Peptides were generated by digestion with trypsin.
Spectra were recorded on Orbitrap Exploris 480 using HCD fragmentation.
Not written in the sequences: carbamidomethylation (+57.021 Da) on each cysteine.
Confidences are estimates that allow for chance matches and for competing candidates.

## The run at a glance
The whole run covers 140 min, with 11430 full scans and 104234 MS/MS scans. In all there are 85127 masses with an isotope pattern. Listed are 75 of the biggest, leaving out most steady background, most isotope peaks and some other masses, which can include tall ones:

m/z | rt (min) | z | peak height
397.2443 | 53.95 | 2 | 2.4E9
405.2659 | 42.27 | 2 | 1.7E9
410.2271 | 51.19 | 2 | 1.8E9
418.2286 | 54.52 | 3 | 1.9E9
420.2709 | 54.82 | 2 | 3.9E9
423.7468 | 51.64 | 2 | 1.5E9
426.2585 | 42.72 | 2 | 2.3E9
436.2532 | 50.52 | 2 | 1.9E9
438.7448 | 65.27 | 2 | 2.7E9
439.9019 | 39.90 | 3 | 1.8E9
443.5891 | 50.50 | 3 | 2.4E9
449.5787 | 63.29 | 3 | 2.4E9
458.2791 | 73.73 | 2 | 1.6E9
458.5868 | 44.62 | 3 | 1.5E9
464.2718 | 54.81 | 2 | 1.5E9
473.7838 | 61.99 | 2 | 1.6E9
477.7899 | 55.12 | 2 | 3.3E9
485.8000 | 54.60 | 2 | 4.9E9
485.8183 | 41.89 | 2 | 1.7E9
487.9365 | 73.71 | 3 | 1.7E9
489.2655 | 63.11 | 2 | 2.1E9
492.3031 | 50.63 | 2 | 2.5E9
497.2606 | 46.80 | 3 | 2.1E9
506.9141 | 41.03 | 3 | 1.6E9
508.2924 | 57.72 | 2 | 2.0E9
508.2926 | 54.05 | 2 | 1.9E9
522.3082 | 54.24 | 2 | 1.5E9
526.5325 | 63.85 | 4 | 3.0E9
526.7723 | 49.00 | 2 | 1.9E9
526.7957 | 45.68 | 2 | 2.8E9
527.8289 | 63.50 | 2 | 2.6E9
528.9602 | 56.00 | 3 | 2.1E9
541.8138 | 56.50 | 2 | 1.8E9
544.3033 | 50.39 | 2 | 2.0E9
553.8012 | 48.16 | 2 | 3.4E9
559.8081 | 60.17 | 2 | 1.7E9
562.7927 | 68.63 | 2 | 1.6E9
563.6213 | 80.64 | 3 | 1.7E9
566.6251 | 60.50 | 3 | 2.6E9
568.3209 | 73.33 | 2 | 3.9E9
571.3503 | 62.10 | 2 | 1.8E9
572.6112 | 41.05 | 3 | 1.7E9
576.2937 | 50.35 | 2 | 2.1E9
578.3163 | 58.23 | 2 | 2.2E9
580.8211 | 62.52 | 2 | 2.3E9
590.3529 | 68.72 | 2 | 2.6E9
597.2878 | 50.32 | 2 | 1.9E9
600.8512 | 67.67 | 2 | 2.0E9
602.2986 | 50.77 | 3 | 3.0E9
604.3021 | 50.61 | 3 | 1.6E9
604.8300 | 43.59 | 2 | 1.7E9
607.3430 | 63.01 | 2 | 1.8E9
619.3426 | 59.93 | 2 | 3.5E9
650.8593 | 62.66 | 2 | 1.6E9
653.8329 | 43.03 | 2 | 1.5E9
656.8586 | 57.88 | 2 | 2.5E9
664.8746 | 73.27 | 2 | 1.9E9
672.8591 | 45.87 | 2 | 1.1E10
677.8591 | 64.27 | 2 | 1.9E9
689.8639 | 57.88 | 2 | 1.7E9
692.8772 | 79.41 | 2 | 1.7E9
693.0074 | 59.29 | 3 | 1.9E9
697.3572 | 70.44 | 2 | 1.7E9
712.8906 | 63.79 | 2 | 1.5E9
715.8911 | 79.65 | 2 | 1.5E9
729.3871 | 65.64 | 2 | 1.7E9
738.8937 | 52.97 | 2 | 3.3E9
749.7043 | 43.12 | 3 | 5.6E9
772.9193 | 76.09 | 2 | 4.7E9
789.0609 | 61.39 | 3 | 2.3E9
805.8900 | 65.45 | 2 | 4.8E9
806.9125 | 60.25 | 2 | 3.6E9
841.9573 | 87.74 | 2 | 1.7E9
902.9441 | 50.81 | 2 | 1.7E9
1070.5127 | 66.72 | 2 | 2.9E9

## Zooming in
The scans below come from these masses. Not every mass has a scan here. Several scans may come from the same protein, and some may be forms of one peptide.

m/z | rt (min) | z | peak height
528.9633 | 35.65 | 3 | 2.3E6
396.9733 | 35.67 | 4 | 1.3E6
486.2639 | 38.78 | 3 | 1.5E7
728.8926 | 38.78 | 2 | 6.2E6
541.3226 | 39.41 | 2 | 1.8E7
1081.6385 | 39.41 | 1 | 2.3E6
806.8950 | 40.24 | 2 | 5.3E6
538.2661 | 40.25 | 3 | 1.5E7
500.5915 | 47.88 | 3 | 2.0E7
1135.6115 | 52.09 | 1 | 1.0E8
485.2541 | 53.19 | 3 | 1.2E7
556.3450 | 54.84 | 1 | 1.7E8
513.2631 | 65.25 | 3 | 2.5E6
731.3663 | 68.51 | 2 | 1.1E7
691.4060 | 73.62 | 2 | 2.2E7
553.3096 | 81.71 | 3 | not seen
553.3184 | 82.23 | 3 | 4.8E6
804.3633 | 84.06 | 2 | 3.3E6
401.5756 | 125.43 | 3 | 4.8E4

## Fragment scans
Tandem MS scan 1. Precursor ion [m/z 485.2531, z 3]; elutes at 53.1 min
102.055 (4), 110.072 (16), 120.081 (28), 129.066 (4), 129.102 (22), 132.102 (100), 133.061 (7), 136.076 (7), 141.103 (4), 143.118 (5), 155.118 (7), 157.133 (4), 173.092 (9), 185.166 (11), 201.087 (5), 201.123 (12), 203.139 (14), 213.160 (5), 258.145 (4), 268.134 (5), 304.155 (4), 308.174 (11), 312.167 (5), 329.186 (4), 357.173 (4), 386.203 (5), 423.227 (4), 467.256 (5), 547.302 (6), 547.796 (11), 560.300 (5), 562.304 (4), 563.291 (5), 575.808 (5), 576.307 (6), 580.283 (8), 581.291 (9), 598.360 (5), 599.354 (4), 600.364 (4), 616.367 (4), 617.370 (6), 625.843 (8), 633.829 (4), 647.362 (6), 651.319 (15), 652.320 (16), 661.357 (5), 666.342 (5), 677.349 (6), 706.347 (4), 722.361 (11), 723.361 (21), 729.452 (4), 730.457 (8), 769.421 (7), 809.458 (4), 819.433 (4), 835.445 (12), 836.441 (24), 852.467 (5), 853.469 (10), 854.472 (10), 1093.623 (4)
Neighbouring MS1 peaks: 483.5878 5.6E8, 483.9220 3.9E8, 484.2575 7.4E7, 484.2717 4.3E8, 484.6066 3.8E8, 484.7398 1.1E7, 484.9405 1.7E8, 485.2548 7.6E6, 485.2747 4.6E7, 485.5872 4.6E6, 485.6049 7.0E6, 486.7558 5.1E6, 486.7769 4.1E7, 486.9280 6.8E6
Assignment: unknown
A peptide near this m/z would explain some peaks: AVHGTNAALKEVGAL/3 at m/z 484.27, with 132.102 (y1), 203.139 (y2), 308.174 (b3), 580.283 (b6), 616.367 (y6), 651.319 (b7), 722.361 (b8), 729.452 (y7), 835.445 (b9)

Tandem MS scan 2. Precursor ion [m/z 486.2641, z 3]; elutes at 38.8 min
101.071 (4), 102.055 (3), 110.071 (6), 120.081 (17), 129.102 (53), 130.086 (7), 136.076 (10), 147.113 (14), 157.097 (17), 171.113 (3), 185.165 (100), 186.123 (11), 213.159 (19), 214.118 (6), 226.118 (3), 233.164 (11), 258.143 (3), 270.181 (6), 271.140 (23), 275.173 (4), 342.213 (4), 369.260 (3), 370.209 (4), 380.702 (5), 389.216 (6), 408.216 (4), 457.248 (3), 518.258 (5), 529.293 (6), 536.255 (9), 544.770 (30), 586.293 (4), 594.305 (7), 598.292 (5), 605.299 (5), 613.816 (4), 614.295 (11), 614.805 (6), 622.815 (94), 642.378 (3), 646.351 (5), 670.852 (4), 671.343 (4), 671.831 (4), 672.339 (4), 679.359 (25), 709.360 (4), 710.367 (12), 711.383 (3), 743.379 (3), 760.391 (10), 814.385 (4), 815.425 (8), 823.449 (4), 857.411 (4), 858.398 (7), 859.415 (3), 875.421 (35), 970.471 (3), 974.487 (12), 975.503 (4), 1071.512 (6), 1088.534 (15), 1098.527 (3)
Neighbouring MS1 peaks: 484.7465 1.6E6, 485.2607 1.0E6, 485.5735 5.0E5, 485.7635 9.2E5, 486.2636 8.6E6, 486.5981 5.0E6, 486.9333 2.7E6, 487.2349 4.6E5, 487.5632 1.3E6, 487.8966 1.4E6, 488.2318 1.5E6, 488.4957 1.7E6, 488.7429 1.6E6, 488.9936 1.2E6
Assignment: VIGVNVDNKENQK
How sure: 0.99
Source protein: Calcineurin-like phosphoesterase (BILFYP9_01370, A0A6N2T1T0, Bacteroides intestinalis)
Annotation: 101.071 (immonium Q), 102.055 (immonium E), 129.102 (y1-H2O), 130.086 (y1-NH3), 147.113 (y1), 157.097 (int GV), 171.113 (int IG), 185.165 (a2), 186.123 (int VN-CO), 213.159 (b2), 214.118 (int VN), 258.143 (y2-NH3), 270.181 (b3), 271.140 (int GVN), 275.173 (y2), 370.209 (int GVNV), 380.702 (y6++), 389.216 (y3), 518.258 (y4), 536.255 (y9-NH3++), 544.770 (y9++), 594.305 (y10++), 613.816 (y11-H2O++), 614.295 (y11-NH3++), 622.815 (y11++), 646.351 (y5), 670.852 (y12-NH3++), 679.359 (y12++), 743.379 (y6-NH3), 760.391 (y6), 857.411 (y7-H2O), 858.398 (y7-NH3), 875.421 (y7), 974.487 (y8), 1071.512 (y9-NH3), 1088.534 (y9)

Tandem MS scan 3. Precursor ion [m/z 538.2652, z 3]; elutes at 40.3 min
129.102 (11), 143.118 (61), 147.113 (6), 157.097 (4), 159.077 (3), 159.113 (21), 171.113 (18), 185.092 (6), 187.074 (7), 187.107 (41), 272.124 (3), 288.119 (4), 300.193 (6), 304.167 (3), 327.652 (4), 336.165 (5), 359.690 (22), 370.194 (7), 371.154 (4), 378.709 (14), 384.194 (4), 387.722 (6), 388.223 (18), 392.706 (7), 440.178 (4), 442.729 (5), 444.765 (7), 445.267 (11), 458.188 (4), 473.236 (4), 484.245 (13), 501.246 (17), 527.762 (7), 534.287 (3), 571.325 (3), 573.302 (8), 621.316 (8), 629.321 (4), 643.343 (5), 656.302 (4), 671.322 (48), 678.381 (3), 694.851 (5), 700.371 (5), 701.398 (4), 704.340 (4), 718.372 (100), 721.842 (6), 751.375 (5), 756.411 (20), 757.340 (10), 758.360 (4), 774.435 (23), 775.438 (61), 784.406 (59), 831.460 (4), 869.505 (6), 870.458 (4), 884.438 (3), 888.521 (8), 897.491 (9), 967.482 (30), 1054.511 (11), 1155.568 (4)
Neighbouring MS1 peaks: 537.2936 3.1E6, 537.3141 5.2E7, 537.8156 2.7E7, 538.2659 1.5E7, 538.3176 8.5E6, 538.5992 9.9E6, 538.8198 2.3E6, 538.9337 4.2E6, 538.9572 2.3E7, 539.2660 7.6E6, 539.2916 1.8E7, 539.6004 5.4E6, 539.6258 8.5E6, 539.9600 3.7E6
Assignment: AVGETTSPLTDEQHK
How sure: 0.99
Source protein: Anthranilate synthase component 1 (trpE, A0A6N2UMN4, Bacteroides intestinalis)
Annotation: 129.102 (y1-H2O), 143.118 (a2), 147.113 (y1), 171.113 (b2), 288.119 (int GET), 484.245 (y8++), 527.762 (y9++), 656.302 (y5), 721.842 (y13++), 757.340 (y6), 967.482 (y8), 1054.511 (y9), 1155.568 (y10)
Likely co-fragmented peptide: GGRAASGNIIPSSTGAAK/3 at m/z 538.96, with 534.287 (y6), 621.316 (y7), 671.322 (b8), 718.372 (y8), 784.406 (b9), 831.460 (y9), 897.491 (b10)

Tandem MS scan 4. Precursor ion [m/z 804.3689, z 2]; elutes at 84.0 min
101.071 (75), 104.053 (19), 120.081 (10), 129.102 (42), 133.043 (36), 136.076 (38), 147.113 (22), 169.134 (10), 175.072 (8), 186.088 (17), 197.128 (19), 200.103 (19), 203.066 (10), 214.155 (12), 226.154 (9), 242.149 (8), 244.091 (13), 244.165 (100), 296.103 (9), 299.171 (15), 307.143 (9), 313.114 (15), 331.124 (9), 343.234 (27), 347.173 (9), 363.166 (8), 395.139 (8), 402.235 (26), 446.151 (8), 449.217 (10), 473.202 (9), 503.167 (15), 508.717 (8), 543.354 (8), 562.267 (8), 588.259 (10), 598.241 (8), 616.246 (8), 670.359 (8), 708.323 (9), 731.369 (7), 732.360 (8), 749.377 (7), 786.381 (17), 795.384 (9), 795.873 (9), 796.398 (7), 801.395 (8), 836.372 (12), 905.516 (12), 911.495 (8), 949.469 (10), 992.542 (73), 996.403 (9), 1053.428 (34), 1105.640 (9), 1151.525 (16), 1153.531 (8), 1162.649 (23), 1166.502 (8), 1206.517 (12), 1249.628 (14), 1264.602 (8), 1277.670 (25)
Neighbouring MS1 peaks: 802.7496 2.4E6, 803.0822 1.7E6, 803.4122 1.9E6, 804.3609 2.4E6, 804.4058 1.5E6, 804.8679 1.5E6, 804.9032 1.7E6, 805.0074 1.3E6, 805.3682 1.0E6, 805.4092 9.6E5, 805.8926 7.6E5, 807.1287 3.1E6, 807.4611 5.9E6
Assignment: no confident match
A peptide near this m/z would explain some peaks: DSQDGISNTFSIVPK/2 at m/z 804.40, with 147.113 (y1), 203.066 (b2), 244.165 (y2), 331.124 (b3), 343.234 (y3), 446.151 (b4), 992.542 (y9), 1162.649 (y11), 1277.670 (y12)

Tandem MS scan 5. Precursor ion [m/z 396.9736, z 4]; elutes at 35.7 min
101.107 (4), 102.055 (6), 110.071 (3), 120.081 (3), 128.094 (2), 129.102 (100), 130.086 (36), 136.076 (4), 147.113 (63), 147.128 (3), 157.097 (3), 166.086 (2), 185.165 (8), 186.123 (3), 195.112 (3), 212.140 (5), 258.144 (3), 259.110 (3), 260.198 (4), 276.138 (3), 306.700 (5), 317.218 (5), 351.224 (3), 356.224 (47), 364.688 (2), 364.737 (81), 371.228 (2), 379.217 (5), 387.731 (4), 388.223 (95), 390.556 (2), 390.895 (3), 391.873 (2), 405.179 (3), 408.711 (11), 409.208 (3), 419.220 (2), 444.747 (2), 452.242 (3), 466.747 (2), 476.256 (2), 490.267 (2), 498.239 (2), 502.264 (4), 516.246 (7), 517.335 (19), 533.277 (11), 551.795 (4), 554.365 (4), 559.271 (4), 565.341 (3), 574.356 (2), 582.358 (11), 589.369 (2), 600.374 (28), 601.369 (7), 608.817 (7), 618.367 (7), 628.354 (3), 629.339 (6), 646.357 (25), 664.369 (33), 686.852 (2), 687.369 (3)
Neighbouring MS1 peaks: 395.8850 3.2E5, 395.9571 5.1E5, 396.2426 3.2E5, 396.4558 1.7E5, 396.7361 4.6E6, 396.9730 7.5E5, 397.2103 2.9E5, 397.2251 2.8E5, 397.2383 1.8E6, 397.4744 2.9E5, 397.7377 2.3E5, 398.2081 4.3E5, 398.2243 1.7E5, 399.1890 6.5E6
Relative to scan 2, the neutral mass is about 128.09 Da heavier. Recurring here: scan 2's y1. Moved by the same mass, divided by the ion's charge: that scan's y4 to 646.357 (y5 here), y6++ to 444.747 (y7++ here), y9++ to 608.817 (y10++ here), y11++ to 686.852 (y12++ here).
Assignment: VIGVNVDNKENQKK
How sure: 0.99
Source protein: Calcineurin-like phosphoesterase (BILFYP9_01370, A0A6N2T1T0, Bacteroides intestinalis)
Annotation: 101.107 (immonium K), 102.055 (immonium E), 129.102 (y1-H2O), 130.086 (y1-NH3), 147.113 (y1), 185.165 (a2), 379.217 (y6-NH3++), 387.731 (y6++), 444.747 (y7++), 502.264 (y8++), 551.795 (y9++), 554.365 (a6), 565.341 (b6-NH3), 582.358 (b6), 608.817 (y10++), 628.354 (y5-H2O), 646.357 (y5), 686.852 (y12++)
Likely co-fragmented peptide: KM(ox)SLGIK/2 at m/z 396.74, with 260.198 (y2), 276.138 (b2), 317.218 (y3), 476.256 (b4), 517.335 (y5), 533.277 (b5), 664.369 (y6)

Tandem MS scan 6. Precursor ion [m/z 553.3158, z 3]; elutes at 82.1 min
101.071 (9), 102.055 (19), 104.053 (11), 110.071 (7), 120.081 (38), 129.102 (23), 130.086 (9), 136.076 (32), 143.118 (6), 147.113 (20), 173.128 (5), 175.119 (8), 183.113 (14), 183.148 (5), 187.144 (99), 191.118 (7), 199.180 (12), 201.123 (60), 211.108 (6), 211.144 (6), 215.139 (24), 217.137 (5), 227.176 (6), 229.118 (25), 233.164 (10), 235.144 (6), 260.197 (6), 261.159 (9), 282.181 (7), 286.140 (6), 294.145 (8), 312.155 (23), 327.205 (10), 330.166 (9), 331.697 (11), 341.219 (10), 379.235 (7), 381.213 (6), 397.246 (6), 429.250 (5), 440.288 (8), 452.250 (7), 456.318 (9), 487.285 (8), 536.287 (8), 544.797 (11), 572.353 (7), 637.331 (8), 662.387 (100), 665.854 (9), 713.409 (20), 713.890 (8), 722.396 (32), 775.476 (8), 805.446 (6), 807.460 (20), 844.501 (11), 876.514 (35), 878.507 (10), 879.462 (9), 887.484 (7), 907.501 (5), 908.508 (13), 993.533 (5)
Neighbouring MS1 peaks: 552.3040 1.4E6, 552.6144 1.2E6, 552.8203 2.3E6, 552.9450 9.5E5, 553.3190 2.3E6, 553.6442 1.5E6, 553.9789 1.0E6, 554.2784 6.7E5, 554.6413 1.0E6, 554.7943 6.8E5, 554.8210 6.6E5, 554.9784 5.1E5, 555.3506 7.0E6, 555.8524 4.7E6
Assignment: TILGDLHTPVSTYLK
How sure: 0.90
Source protein: Anthranilate synthase component 1 (trpE, A0A6N2UMN4, Bacteroides intestinalis)
Annotation: 110.071 (immonium H), 129.102 (y1-H2O), 130.086 (y1-NH3), 136.076 (immonium Y), 147.113 (y1), 187.144 (a2), 215.139 (b2), 260.197 (y2), 286.140 (int LGD), 665.854 (y12++), 722.396 (y13++), 807.460 (y7), 908.508 (y8)
Likely co-fragmented peptide: EVTIPLAFSK/2 at m/z 552.82, with 229.118 (b2), 330.166 (b3), 381.213 (y3), 452.250 (y4), 662.387 (y6), 775.476 (y7), 876.514 (y8)

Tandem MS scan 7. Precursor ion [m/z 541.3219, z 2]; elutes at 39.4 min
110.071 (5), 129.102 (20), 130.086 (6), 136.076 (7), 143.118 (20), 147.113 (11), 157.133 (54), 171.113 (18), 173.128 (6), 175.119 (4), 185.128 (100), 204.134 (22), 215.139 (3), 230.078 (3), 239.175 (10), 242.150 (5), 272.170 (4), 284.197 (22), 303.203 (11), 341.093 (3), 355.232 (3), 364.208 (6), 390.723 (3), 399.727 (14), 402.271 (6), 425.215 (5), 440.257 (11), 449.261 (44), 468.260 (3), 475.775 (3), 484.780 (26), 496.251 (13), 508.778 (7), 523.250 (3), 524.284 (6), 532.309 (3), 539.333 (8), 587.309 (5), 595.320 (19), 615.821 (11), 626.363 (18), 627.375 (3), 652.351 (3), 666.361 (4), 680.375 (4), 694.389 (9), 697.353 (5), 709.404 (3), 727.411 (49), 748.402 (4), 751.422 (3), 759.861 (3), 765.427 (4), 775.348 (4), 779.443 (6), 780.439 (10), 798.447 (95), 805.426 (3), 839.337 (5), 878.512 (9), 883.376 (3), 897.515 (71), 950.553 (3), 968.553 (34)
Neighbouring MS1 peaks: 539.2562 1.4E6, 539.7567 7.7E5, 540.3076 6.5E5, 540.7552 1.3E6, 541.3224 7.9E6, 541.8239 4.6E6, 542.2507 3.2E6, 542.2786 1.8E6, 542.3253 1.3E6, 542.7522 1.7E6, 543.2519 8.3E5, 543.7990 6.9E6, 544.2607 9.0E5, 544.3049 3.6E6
Assignment: IAVATSHVVGK
How sure: 0.99
Source protein: Probable peptidoglycan glycosyltransferase FtsW (ftsW, A0A6N2X437, Bacteroides intestinalis)
Annotation: 110.071 (immonium H), 129.102 (y1-H2O), 130.086 (y1-NH3), 143.118 (int AV-CO), 147.113 (y1), 157.133 (a2), 171.113 (int AV), 185.128 (b2), 204.134 (y2), 242.150 (int AVA), 284.197 (b3), 303.203 (y3), 355.232 (b4), 364.208 (y7++), 390.723 (y8-H2O++), 399.727 (y8++), 402.271 (y4), 425.215 (int TSHV), 440.257 (y9-H2O++), 449.261 (y9++), 475.775 (y10-H2O++), 484.780 (y10++), 539.333 (y5), 626.363 (y6), 680.375 (b7), 709.404 (y7-H2O), 727.411 (y7), 779.443 (b8), 780.439 (y8-H2O), 798.447 (y8), 878.512 (b9), 897.515 (y9), 968.553 (y10)

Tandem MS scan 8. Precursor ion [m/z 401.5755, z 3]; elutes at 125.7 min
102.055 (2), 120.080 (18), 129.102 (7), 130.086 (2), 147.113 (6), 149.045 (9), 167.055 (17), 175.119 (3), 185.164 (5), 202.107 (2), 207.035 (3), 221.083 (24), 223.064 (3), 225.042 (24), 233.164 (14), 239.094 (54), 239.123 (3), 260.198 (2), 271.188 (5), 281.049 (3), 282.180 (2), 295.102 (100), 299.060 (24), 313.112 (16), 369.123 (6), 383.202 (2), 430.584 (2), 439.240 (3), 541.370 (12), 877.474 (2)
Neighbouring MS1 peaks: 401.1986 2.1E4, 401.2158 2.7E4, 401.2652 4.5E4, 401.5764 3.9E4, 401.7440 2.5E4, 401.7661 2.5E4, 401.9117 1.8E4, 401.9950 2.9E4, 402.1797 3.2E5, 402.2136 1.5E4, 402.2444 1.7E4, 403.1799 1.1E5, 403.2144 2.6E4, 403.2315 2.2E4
Assignment: unknown

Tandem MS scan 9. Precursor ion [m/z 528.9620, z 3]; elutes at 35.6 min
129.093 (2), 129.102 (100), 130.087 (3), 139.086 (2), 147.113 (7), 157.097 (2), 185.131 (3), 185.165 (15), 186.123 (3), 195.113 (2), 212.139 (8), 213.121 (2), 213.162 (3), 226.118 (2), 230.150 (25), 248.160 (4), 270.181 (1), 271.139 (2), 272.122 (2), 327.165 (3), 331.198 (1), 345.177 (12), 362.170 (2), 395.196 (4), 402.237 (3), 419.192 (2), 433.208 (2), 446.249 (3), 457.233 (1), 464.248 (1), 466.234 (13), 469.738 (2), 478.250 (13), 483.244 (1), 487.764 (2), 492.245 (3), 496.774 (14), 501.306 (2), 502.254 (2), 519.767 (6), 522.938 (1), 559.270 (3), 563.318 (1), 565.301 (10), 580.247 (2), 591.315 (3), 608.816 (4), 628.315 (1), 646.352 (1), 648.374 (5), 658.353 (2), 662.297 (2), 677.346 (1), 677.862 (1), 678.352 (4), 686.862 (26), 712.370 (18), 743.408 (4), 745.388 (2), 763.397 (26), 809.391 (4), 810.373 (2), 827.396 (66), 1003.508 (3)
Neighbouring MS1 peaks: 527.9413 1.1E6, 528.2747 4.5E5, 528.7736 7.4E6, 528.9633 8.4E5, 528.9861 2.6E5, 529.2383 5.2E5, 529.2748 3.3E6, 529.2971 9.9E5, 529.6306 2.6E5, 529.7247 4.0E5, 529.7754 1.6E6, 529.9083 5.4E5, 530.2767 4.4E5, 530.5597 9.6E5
Same neutral mass as scan 5, at another charge and at about the same time. Recurring here: scan 5's y1, y5, y8++, y10++ and y12++.
Assignment: VIGVNVDNKENQKK
How sure: 0.99
Source protein: Calcineurin-like phosphoesterase (BILFYP9_01370, A0A6N2T1T0, Bacteroides intestinalis)
Annotation: 129.102 (y1-H2O), 130.087 (y1-NH3), 147.113 (y1), 185.165 (a2), 213.162 (b2), 270.181 (b3), 502.254 (y8++), 608.816 (y10++), 646.352 (y5), 658.353 (y11++), 677.862 (y12-H2O++), 678.352 (y12-NH3++), 686.862 (y12++), 743.408 (y13++), 1003.508 (y8)
Likely co-fragmented peptide: TKDFVAM(ox)TK/2 at m/z 528.77, with 230.150 (b2), 248.160 (y2), 345.177 (b3), 395.196 (y3), 466.234 (y4), 492.245 (b4), 565.301 (y5), 591.315 (b5), 712.370 (y6), 809.391 (b7), 827.396 (y7)

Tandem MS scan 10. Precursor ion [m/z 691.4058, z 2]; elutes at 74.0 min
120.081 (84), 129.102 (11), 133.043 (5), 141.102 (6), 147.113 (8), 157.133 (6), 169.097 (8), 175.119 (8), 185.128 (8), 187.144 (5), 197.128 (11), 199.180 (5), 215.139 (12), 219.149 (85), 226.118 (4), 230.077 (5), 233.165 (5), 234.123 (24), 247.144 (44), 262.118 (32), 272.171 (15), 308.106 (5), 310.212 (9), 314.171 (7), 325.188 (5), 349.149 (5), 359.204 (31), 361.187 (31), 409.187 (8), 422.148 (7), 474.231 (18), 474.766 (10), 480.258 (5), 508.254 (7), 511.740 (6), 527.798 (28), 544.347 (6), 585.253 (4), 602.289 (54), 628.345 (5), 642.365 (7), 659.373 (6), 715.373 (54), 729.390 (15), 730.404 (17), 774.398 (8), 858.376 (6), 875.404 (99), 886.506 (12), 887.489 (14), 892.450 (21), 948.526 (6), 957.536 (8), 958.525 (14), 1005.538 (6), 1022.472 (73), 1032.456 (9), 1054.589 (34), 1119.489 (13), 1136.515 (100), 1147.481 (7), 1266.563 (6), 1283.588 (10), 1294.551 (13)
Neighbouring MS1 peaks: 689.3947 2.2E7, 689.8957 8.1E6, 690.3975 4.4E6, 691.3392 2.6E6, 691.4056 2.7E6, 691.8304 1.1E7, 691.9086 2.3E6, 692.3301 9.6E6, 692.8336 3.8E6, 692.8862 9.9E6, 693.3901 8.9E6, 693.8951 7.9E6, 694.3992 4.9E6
Assignment: ITIPAGVADGQVIK
How sure: 0.90
Source protein: Chaperone DnAJ (BT_1812, Q8A6R4, Bacteroides thetaiotaomicron)
Annotation: 129.102 (y1-H2O), 147.113 (y1), 187.144 (a2), 197.128 (b2-H2O), 215.139 (b2), 310.212 (b3-H2O), 527.798 (y11++), 544.347 (y5), 659.373 (y6), 730.404 (y7), 886.506 (y9), 957.536 (y10), 1005.538 (b11-H2O), 1054.589 (y11)
Likely co-fragmented peptide: VFNFCIQDSPR/2 at m/z 691.83, with 175.119 (y1), 247.144 (b2), 272.171 (y2), 359.204 (y3), 361.187 (b3), 474.231 (y4), 508.254 (b4), 602.289 (y5), 715.373 (y6), 875.404 (y7), 1022.472 (y8), 1136.515 (y9), 1283.588 (y10)

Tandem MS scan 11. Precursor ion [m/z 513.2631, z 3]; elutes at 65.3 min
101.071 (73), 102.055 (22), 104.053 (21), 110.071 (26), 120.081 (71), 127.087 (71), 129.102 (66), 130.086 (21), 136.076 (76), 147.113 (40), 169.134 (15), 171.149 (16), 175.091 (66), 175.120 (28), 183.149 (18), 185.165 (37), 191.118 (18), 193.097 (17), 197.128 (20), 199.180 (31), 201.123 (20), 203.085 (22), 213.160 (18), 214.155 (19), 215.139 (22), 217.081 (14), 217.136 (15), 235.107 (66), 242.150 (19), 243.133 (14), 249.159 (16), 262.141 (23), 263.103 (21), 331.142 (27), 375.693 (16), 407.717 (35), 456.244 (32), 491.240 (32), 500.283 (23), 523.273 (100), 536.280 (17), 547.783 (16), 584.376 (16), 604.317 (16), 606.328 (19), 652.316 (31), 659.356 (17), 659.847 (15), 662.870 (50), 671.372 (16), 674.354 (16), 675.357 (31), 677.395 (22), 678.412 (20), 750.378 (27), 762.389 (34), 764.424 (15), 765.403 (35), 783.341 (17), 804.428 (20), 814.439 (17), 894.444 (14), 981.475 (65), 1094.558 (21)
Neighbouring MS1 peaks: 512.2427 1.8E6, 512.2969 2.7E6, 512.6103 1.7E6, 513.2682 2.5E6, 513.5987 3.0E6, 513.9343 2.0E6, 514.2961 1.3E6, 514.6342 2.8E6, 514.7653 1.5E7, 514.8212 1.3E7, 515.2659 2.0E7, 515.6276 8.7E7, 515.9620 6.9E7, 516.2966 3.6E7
Assignment: AMQLISELEPHNR
How sure: 0.95
Source protein: Anthranilate synthase component 1 (trpE, A0A6N2UMN4, Bacteroides intestinalis)
Annotation: 101.071 (immonium Q), 102.055 (immonium E), 104.053 (immonium M), 110.071 (immonium H), 175.091 (a2), 175.120 (y1), 203.085 (b2), 262.141 (y4++), 331.142 (b3), 491.240 (y8++), 523.273 (y4), 547.783 (y9++), 652.316 (y5), 659.847 (y11-NH3++), 765.403 (y6), 894.444 (y7), 981.475 (y8), 1094.558 (y9)

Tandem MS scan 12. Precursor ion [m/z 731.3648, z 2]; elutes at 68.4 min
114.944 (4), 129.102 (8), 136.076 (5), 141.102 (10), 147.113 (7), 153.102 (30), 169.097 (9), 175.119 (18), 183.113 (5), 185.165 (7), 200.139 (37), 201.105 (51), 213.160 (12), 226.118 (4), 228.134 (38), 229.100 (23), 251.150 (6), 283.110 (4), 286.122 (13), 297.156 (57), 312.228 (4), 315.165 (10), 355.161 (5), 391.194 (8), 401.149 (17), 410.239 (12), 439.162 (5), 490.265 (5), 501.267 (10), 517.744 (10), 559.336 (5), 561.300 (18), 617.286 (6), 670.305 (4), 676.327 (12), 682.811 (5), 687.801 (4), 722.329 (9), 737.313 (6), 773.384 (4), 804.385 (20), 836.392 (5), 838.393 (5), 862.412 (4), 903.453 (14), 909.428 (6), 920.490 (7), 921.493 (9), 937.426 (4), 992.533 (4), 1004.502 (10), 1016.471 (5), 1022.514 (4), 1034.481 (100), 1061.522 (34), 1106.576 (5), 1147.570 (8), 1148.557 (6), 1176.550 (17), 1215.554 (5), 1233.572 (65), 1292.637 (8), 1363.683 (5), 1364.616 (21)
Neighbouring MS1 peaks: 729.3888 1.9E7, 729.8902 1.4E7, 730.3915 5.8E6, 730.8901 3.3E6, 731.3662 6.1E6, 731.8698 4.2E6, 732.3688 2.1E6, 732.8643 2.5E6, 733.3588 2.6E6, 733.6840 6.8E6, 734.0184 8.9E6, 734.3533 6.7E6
Assignment: NLSIPTVNEEMSK
How sure: 0.99
Source protein: Calcineurin-like phosphoesterase (BILFYP9_01370, A0A6N2T1T0, Bacteroides intestinalis)
Annotation: 129.102 (y1-H2O), 147.113 (y1), 200.139 (a2), 228.134 (b2), 297.156 (b3-H2O), 315.165 (b3), 410.239 (b4-H2O), 517.744 (y9++), 670.305 (int PTVNEE), 737.313 (y6), 937.426 (y8), 1016.471 (y9-H2O), 1034.481 (y9), 1147.570 (y10)

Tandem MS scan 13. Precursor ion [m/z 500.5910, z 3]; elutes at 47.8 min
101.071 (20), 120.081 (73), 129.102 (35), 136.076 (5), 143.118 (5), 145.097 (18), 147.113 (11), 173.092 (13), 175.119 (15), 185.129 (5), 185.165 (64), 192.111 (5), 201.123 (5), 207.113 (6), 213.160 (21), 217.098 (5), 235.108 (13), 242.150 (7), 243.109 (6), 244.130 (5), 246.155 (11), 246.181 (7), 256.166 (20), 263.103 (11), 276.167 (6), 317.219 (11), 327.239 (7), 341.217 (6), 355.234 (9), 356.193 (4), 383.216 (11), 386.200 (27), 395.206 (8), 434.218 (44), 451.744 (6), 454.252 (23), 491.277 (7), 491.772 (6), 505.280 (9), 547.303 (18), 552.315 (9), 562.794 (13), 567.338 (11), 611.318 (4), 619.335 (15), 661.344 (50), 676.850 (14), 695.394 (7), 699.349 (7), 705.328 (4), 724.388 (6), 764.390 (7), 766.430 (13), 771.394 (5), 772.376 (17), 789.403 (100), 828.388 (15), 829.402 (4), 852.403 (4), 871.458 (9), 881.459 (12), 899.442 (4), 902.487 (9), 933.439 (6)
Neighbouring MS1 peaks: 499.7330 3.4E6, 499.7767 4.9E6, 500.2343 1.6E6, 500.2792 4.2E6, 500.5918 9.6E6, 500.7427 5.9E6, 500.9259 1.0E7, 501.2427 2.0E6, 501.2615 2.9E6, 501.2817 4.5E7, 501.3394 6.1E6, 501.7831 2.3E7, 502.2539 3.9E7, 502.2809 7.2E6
Assignment: FDIDKDAQIAHAR
How sure: 0.99
Source protein: Probable peptidoglycan glycosyltransferase FtsW (ftsW, A0A6N2X437, Bacteroides intestinalis)
Annotation: 101.071 (immonium Q), 120.081 (immonium F), 175.119 (y1), 192.111 (y3++), 235.108 (a2), 246.155 (y2), 263.103 (b2), 383.216 (y3), 454.252 (y4), 505.280 (y9++), 562.794 (y10++), 567.338 (y5), 619.335 (y11++), 676.850 (y12++), 695.394 (y6), 766.430 (y7), 881.459 (y8), 933.439 (b8)
Likely co-fragmented peptide: VIQNIGMAR/2 at m/z 501.28, with 213.160 (b2), 341.217 (b3), 434.218 (y4), 547.303 (y5), 661.344 (y6), 789.403 (y7), 902.487 (y8)

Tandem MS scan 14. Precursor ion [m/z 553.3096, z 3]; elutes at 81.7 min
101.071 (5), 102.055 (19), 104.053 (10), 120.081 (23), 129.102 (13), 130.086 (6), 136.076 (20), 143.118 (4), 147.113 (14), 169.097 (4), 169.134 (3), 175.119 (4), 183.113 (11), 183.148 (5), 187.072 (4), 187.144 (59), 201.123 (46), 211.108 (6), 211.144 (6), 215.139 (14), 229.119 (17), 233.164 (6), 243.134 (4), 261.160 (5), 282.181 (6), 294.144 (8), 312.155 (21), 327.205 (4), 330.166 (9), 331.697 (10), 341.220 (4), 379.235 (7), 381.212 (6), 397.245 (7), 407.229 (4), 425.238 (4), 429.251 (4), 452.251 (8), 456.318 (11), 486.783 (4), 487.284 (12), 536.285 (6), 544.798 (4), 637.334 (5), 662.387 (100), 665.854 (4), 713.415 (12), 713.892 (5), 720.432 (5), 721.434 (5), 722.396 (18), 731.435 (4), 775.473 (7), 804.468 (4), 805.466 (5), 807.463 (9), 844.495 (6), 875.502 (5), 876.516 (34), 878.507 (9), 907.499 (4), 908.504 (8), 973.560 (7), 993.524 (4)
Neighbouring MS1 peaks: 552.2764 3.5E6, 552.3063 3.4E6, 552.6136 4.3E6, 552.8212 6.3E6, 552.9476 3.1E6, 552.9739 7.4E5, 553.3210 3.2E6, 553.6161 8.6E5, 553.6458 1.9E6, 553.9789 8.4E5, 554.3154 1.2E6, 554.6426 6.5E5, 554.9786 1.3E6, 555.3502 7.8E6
The same precursor as scan 6 and at about the same time. Shared peaks include that scan's b2, y1, y7, y8, y12++ and y13++.
Assignment: TILGDLHTPVSTYLK
How sure: 0.90
Source protein: Anthranilate synthase component 1 (trpE, A0A6N2UMN4, Bacteroides intestinalis)
Annotation: 129.102 (y1-H2O), 130.086 (y1-NH3), 136.076 (immonium Y), 147.113 (y1), 187.144 (a2), 215.139 (b2), 665.854 (y12++), 722.396 (y13++), 807.463 (y7), 908.504 (y8)
Likely co-fragmented peptide: EVTIPLAFSK/2 at m/z 552.82, with 229.119 (b2), 330.166 (b3), 381.212 (y3), 452.251 (y4), 662.387 (y6), 775.473 (y7), 876.516 (y8)

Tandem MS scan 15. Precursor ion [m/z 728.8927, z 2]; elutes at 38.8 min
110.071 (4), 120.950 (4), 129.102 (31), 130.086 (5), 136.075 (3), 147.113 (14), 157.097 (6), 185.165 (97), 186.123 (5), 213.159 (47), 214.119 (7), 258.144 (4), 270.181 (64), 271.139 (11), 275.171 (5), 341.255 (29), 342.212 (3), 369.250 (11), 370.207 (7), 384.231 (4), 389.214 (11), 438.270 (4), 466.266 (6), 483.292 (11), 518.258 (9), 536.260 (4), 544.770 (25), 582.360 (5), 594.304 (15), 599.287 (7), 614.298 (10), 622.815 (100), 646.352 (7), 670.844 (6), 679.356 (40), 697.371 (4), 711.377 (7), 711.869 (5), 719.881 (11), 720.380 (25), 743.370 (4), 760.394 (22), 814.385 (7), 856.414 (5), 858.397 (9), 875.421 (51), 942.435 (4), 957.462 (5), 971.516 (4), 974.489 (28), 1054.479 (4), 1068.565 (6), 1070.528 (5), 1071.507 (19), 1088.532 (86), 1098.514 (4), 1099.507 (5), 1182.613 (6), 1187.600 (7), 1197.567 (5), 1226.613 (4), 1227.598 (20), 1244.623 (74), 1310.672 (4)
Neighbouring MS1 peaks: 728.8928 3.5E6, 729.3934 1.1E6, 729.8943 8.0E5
The same neutral mass as scan 2, in a different charge state and at about the same time. Shared peaks include that scan's y6, y7, y8, y9, y9++, y10++, y11++ and y12++.
Assignment: VIGVNVDNKENQK
How sure: 0.99
Source protein: Calcineurin-like phosphoesterase (BILFYP9_01370, A0A6N2T1T0, Bacteroides intestinalis)
Annotation: 129.102 (y1-H2O), 130.086 (y1-NH3), 147.113 (y1), 157.097 (int GV), 185.165 (a2), 186.123 (int VN-CO), 213.159 (b2), 214.119 (int VN), 258.144 (y2-NH3), 270.181 (b3), 271.139 (int GVN), 275.171 (y2), 341.255 (a4), 369.250 (b4), 370.207 (int GVNV), 389.214 (y3), 466.266 (b5-NH3), 483.292 (b5), 518.258 (y4), 536.260 (y9-NH3++), 544.770 (y9++), 582.360 (b6), 594.304 (y10++), 614.298 (y11-NH3++), 622.815 (y11++), 646.352 (y5), 670.844 (y12-NH3++), 679.356 (y12++), 719.881 (precursor-H2O++), 720.380 (precursor-NH3++), 743.370 (y6-NH3), 760.394 (y6), 858.397 (y7-NH3), 875.421 (y7), 957.462 (y8-NH3), 974.489 (y8), 1068.565 (b10), 1070.528 (y9-H2O), 1071.507 (y9-NH3), 1088.532 (y9), 1182.613 (b11), 1187.600 (y10), 1226.613 (y11-H2O), 1227.598 (y11-NH3), 1244.623 (y11), 1310.672 (b12)

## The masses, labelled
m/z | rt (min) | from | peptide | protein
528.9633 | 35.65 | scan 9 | VIGVNVDNKENQKK | Calcineurin-like phosphoesterase (A0A6N2T1T0)
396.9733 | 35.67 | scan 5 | VIGVNVDNKENQKK | Calcineurin-like phosphoesterase (A0A6N2T1T0)
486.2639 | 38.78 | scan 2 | VIGVNVDNKENQK | Calcineurin-like phosphoesterase (A0A6N2T1T0)
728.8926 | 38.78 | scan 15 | VIGVNVDNKENQK | Calcineurin-like phosphoesterase (A0A6N2T1T0)
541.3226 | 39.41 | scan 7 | IAVATSHVVGK | ftsW
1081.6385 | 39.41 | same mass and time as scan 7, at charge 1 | IAVATSHVVGK | ftsW
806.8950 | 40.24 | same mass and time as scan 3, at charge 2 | AVGETTSPLTDEQHK | trpE
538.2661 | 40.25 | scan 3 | AVGETTSPLTDEQHK | trpE
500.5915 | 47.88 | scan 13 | FDIDKDAQIAHAR | ftsW
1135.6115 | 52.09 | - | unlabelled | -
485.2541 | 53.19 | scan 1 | unlabelled | -
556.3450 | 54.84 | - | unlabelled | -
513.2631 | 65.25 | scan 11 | AMQLISELEPHNR | trpE
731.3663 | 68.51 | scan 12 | NLSIPTVNEEMSK | Calcineurin-like phosphoesterase (A0A6N2T1T0)
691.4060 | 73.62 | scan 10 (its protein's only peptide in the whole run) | ITIPAGVADGQVIK | Chaperone DnAJ (Q8A6R4) (rests on one peptide)
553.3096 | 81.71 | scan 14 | TILGDLHTPVSTYLK | trpE
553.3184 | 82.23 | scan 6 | TILGDLHTPVSTYLK | trpE
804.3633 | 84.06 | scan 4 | unlabelled | -
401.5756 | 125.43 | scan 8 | unlabelled | -

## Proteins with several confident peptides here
- Scans 2, 5, 9, 12 and 15: 3 peptides of Calcineurin-like phosphoesterase (BILFYP9_01370, A0A6N2T1T0, Bacteroides intestinalis). These scans cover residues 261-273 and 349-362 of its 387 residues.
- Scans 3, 6, 11 and 14: 3 peptides of Anthranilate synthase component 1 (trpE, A0A6N2UMN4, Bacteroides intestinalis). These scans cover residues 12-26, 191-205 and 384-396 of its 466 residues.
- Scans 7 and 13: 2 peptides of Probable peptidoglycan glycosyltransferase FtsW (ftsW, A0A6N2X437, Bacteroides intestinalis). These scans cover residues 238-261 of its 425 residues.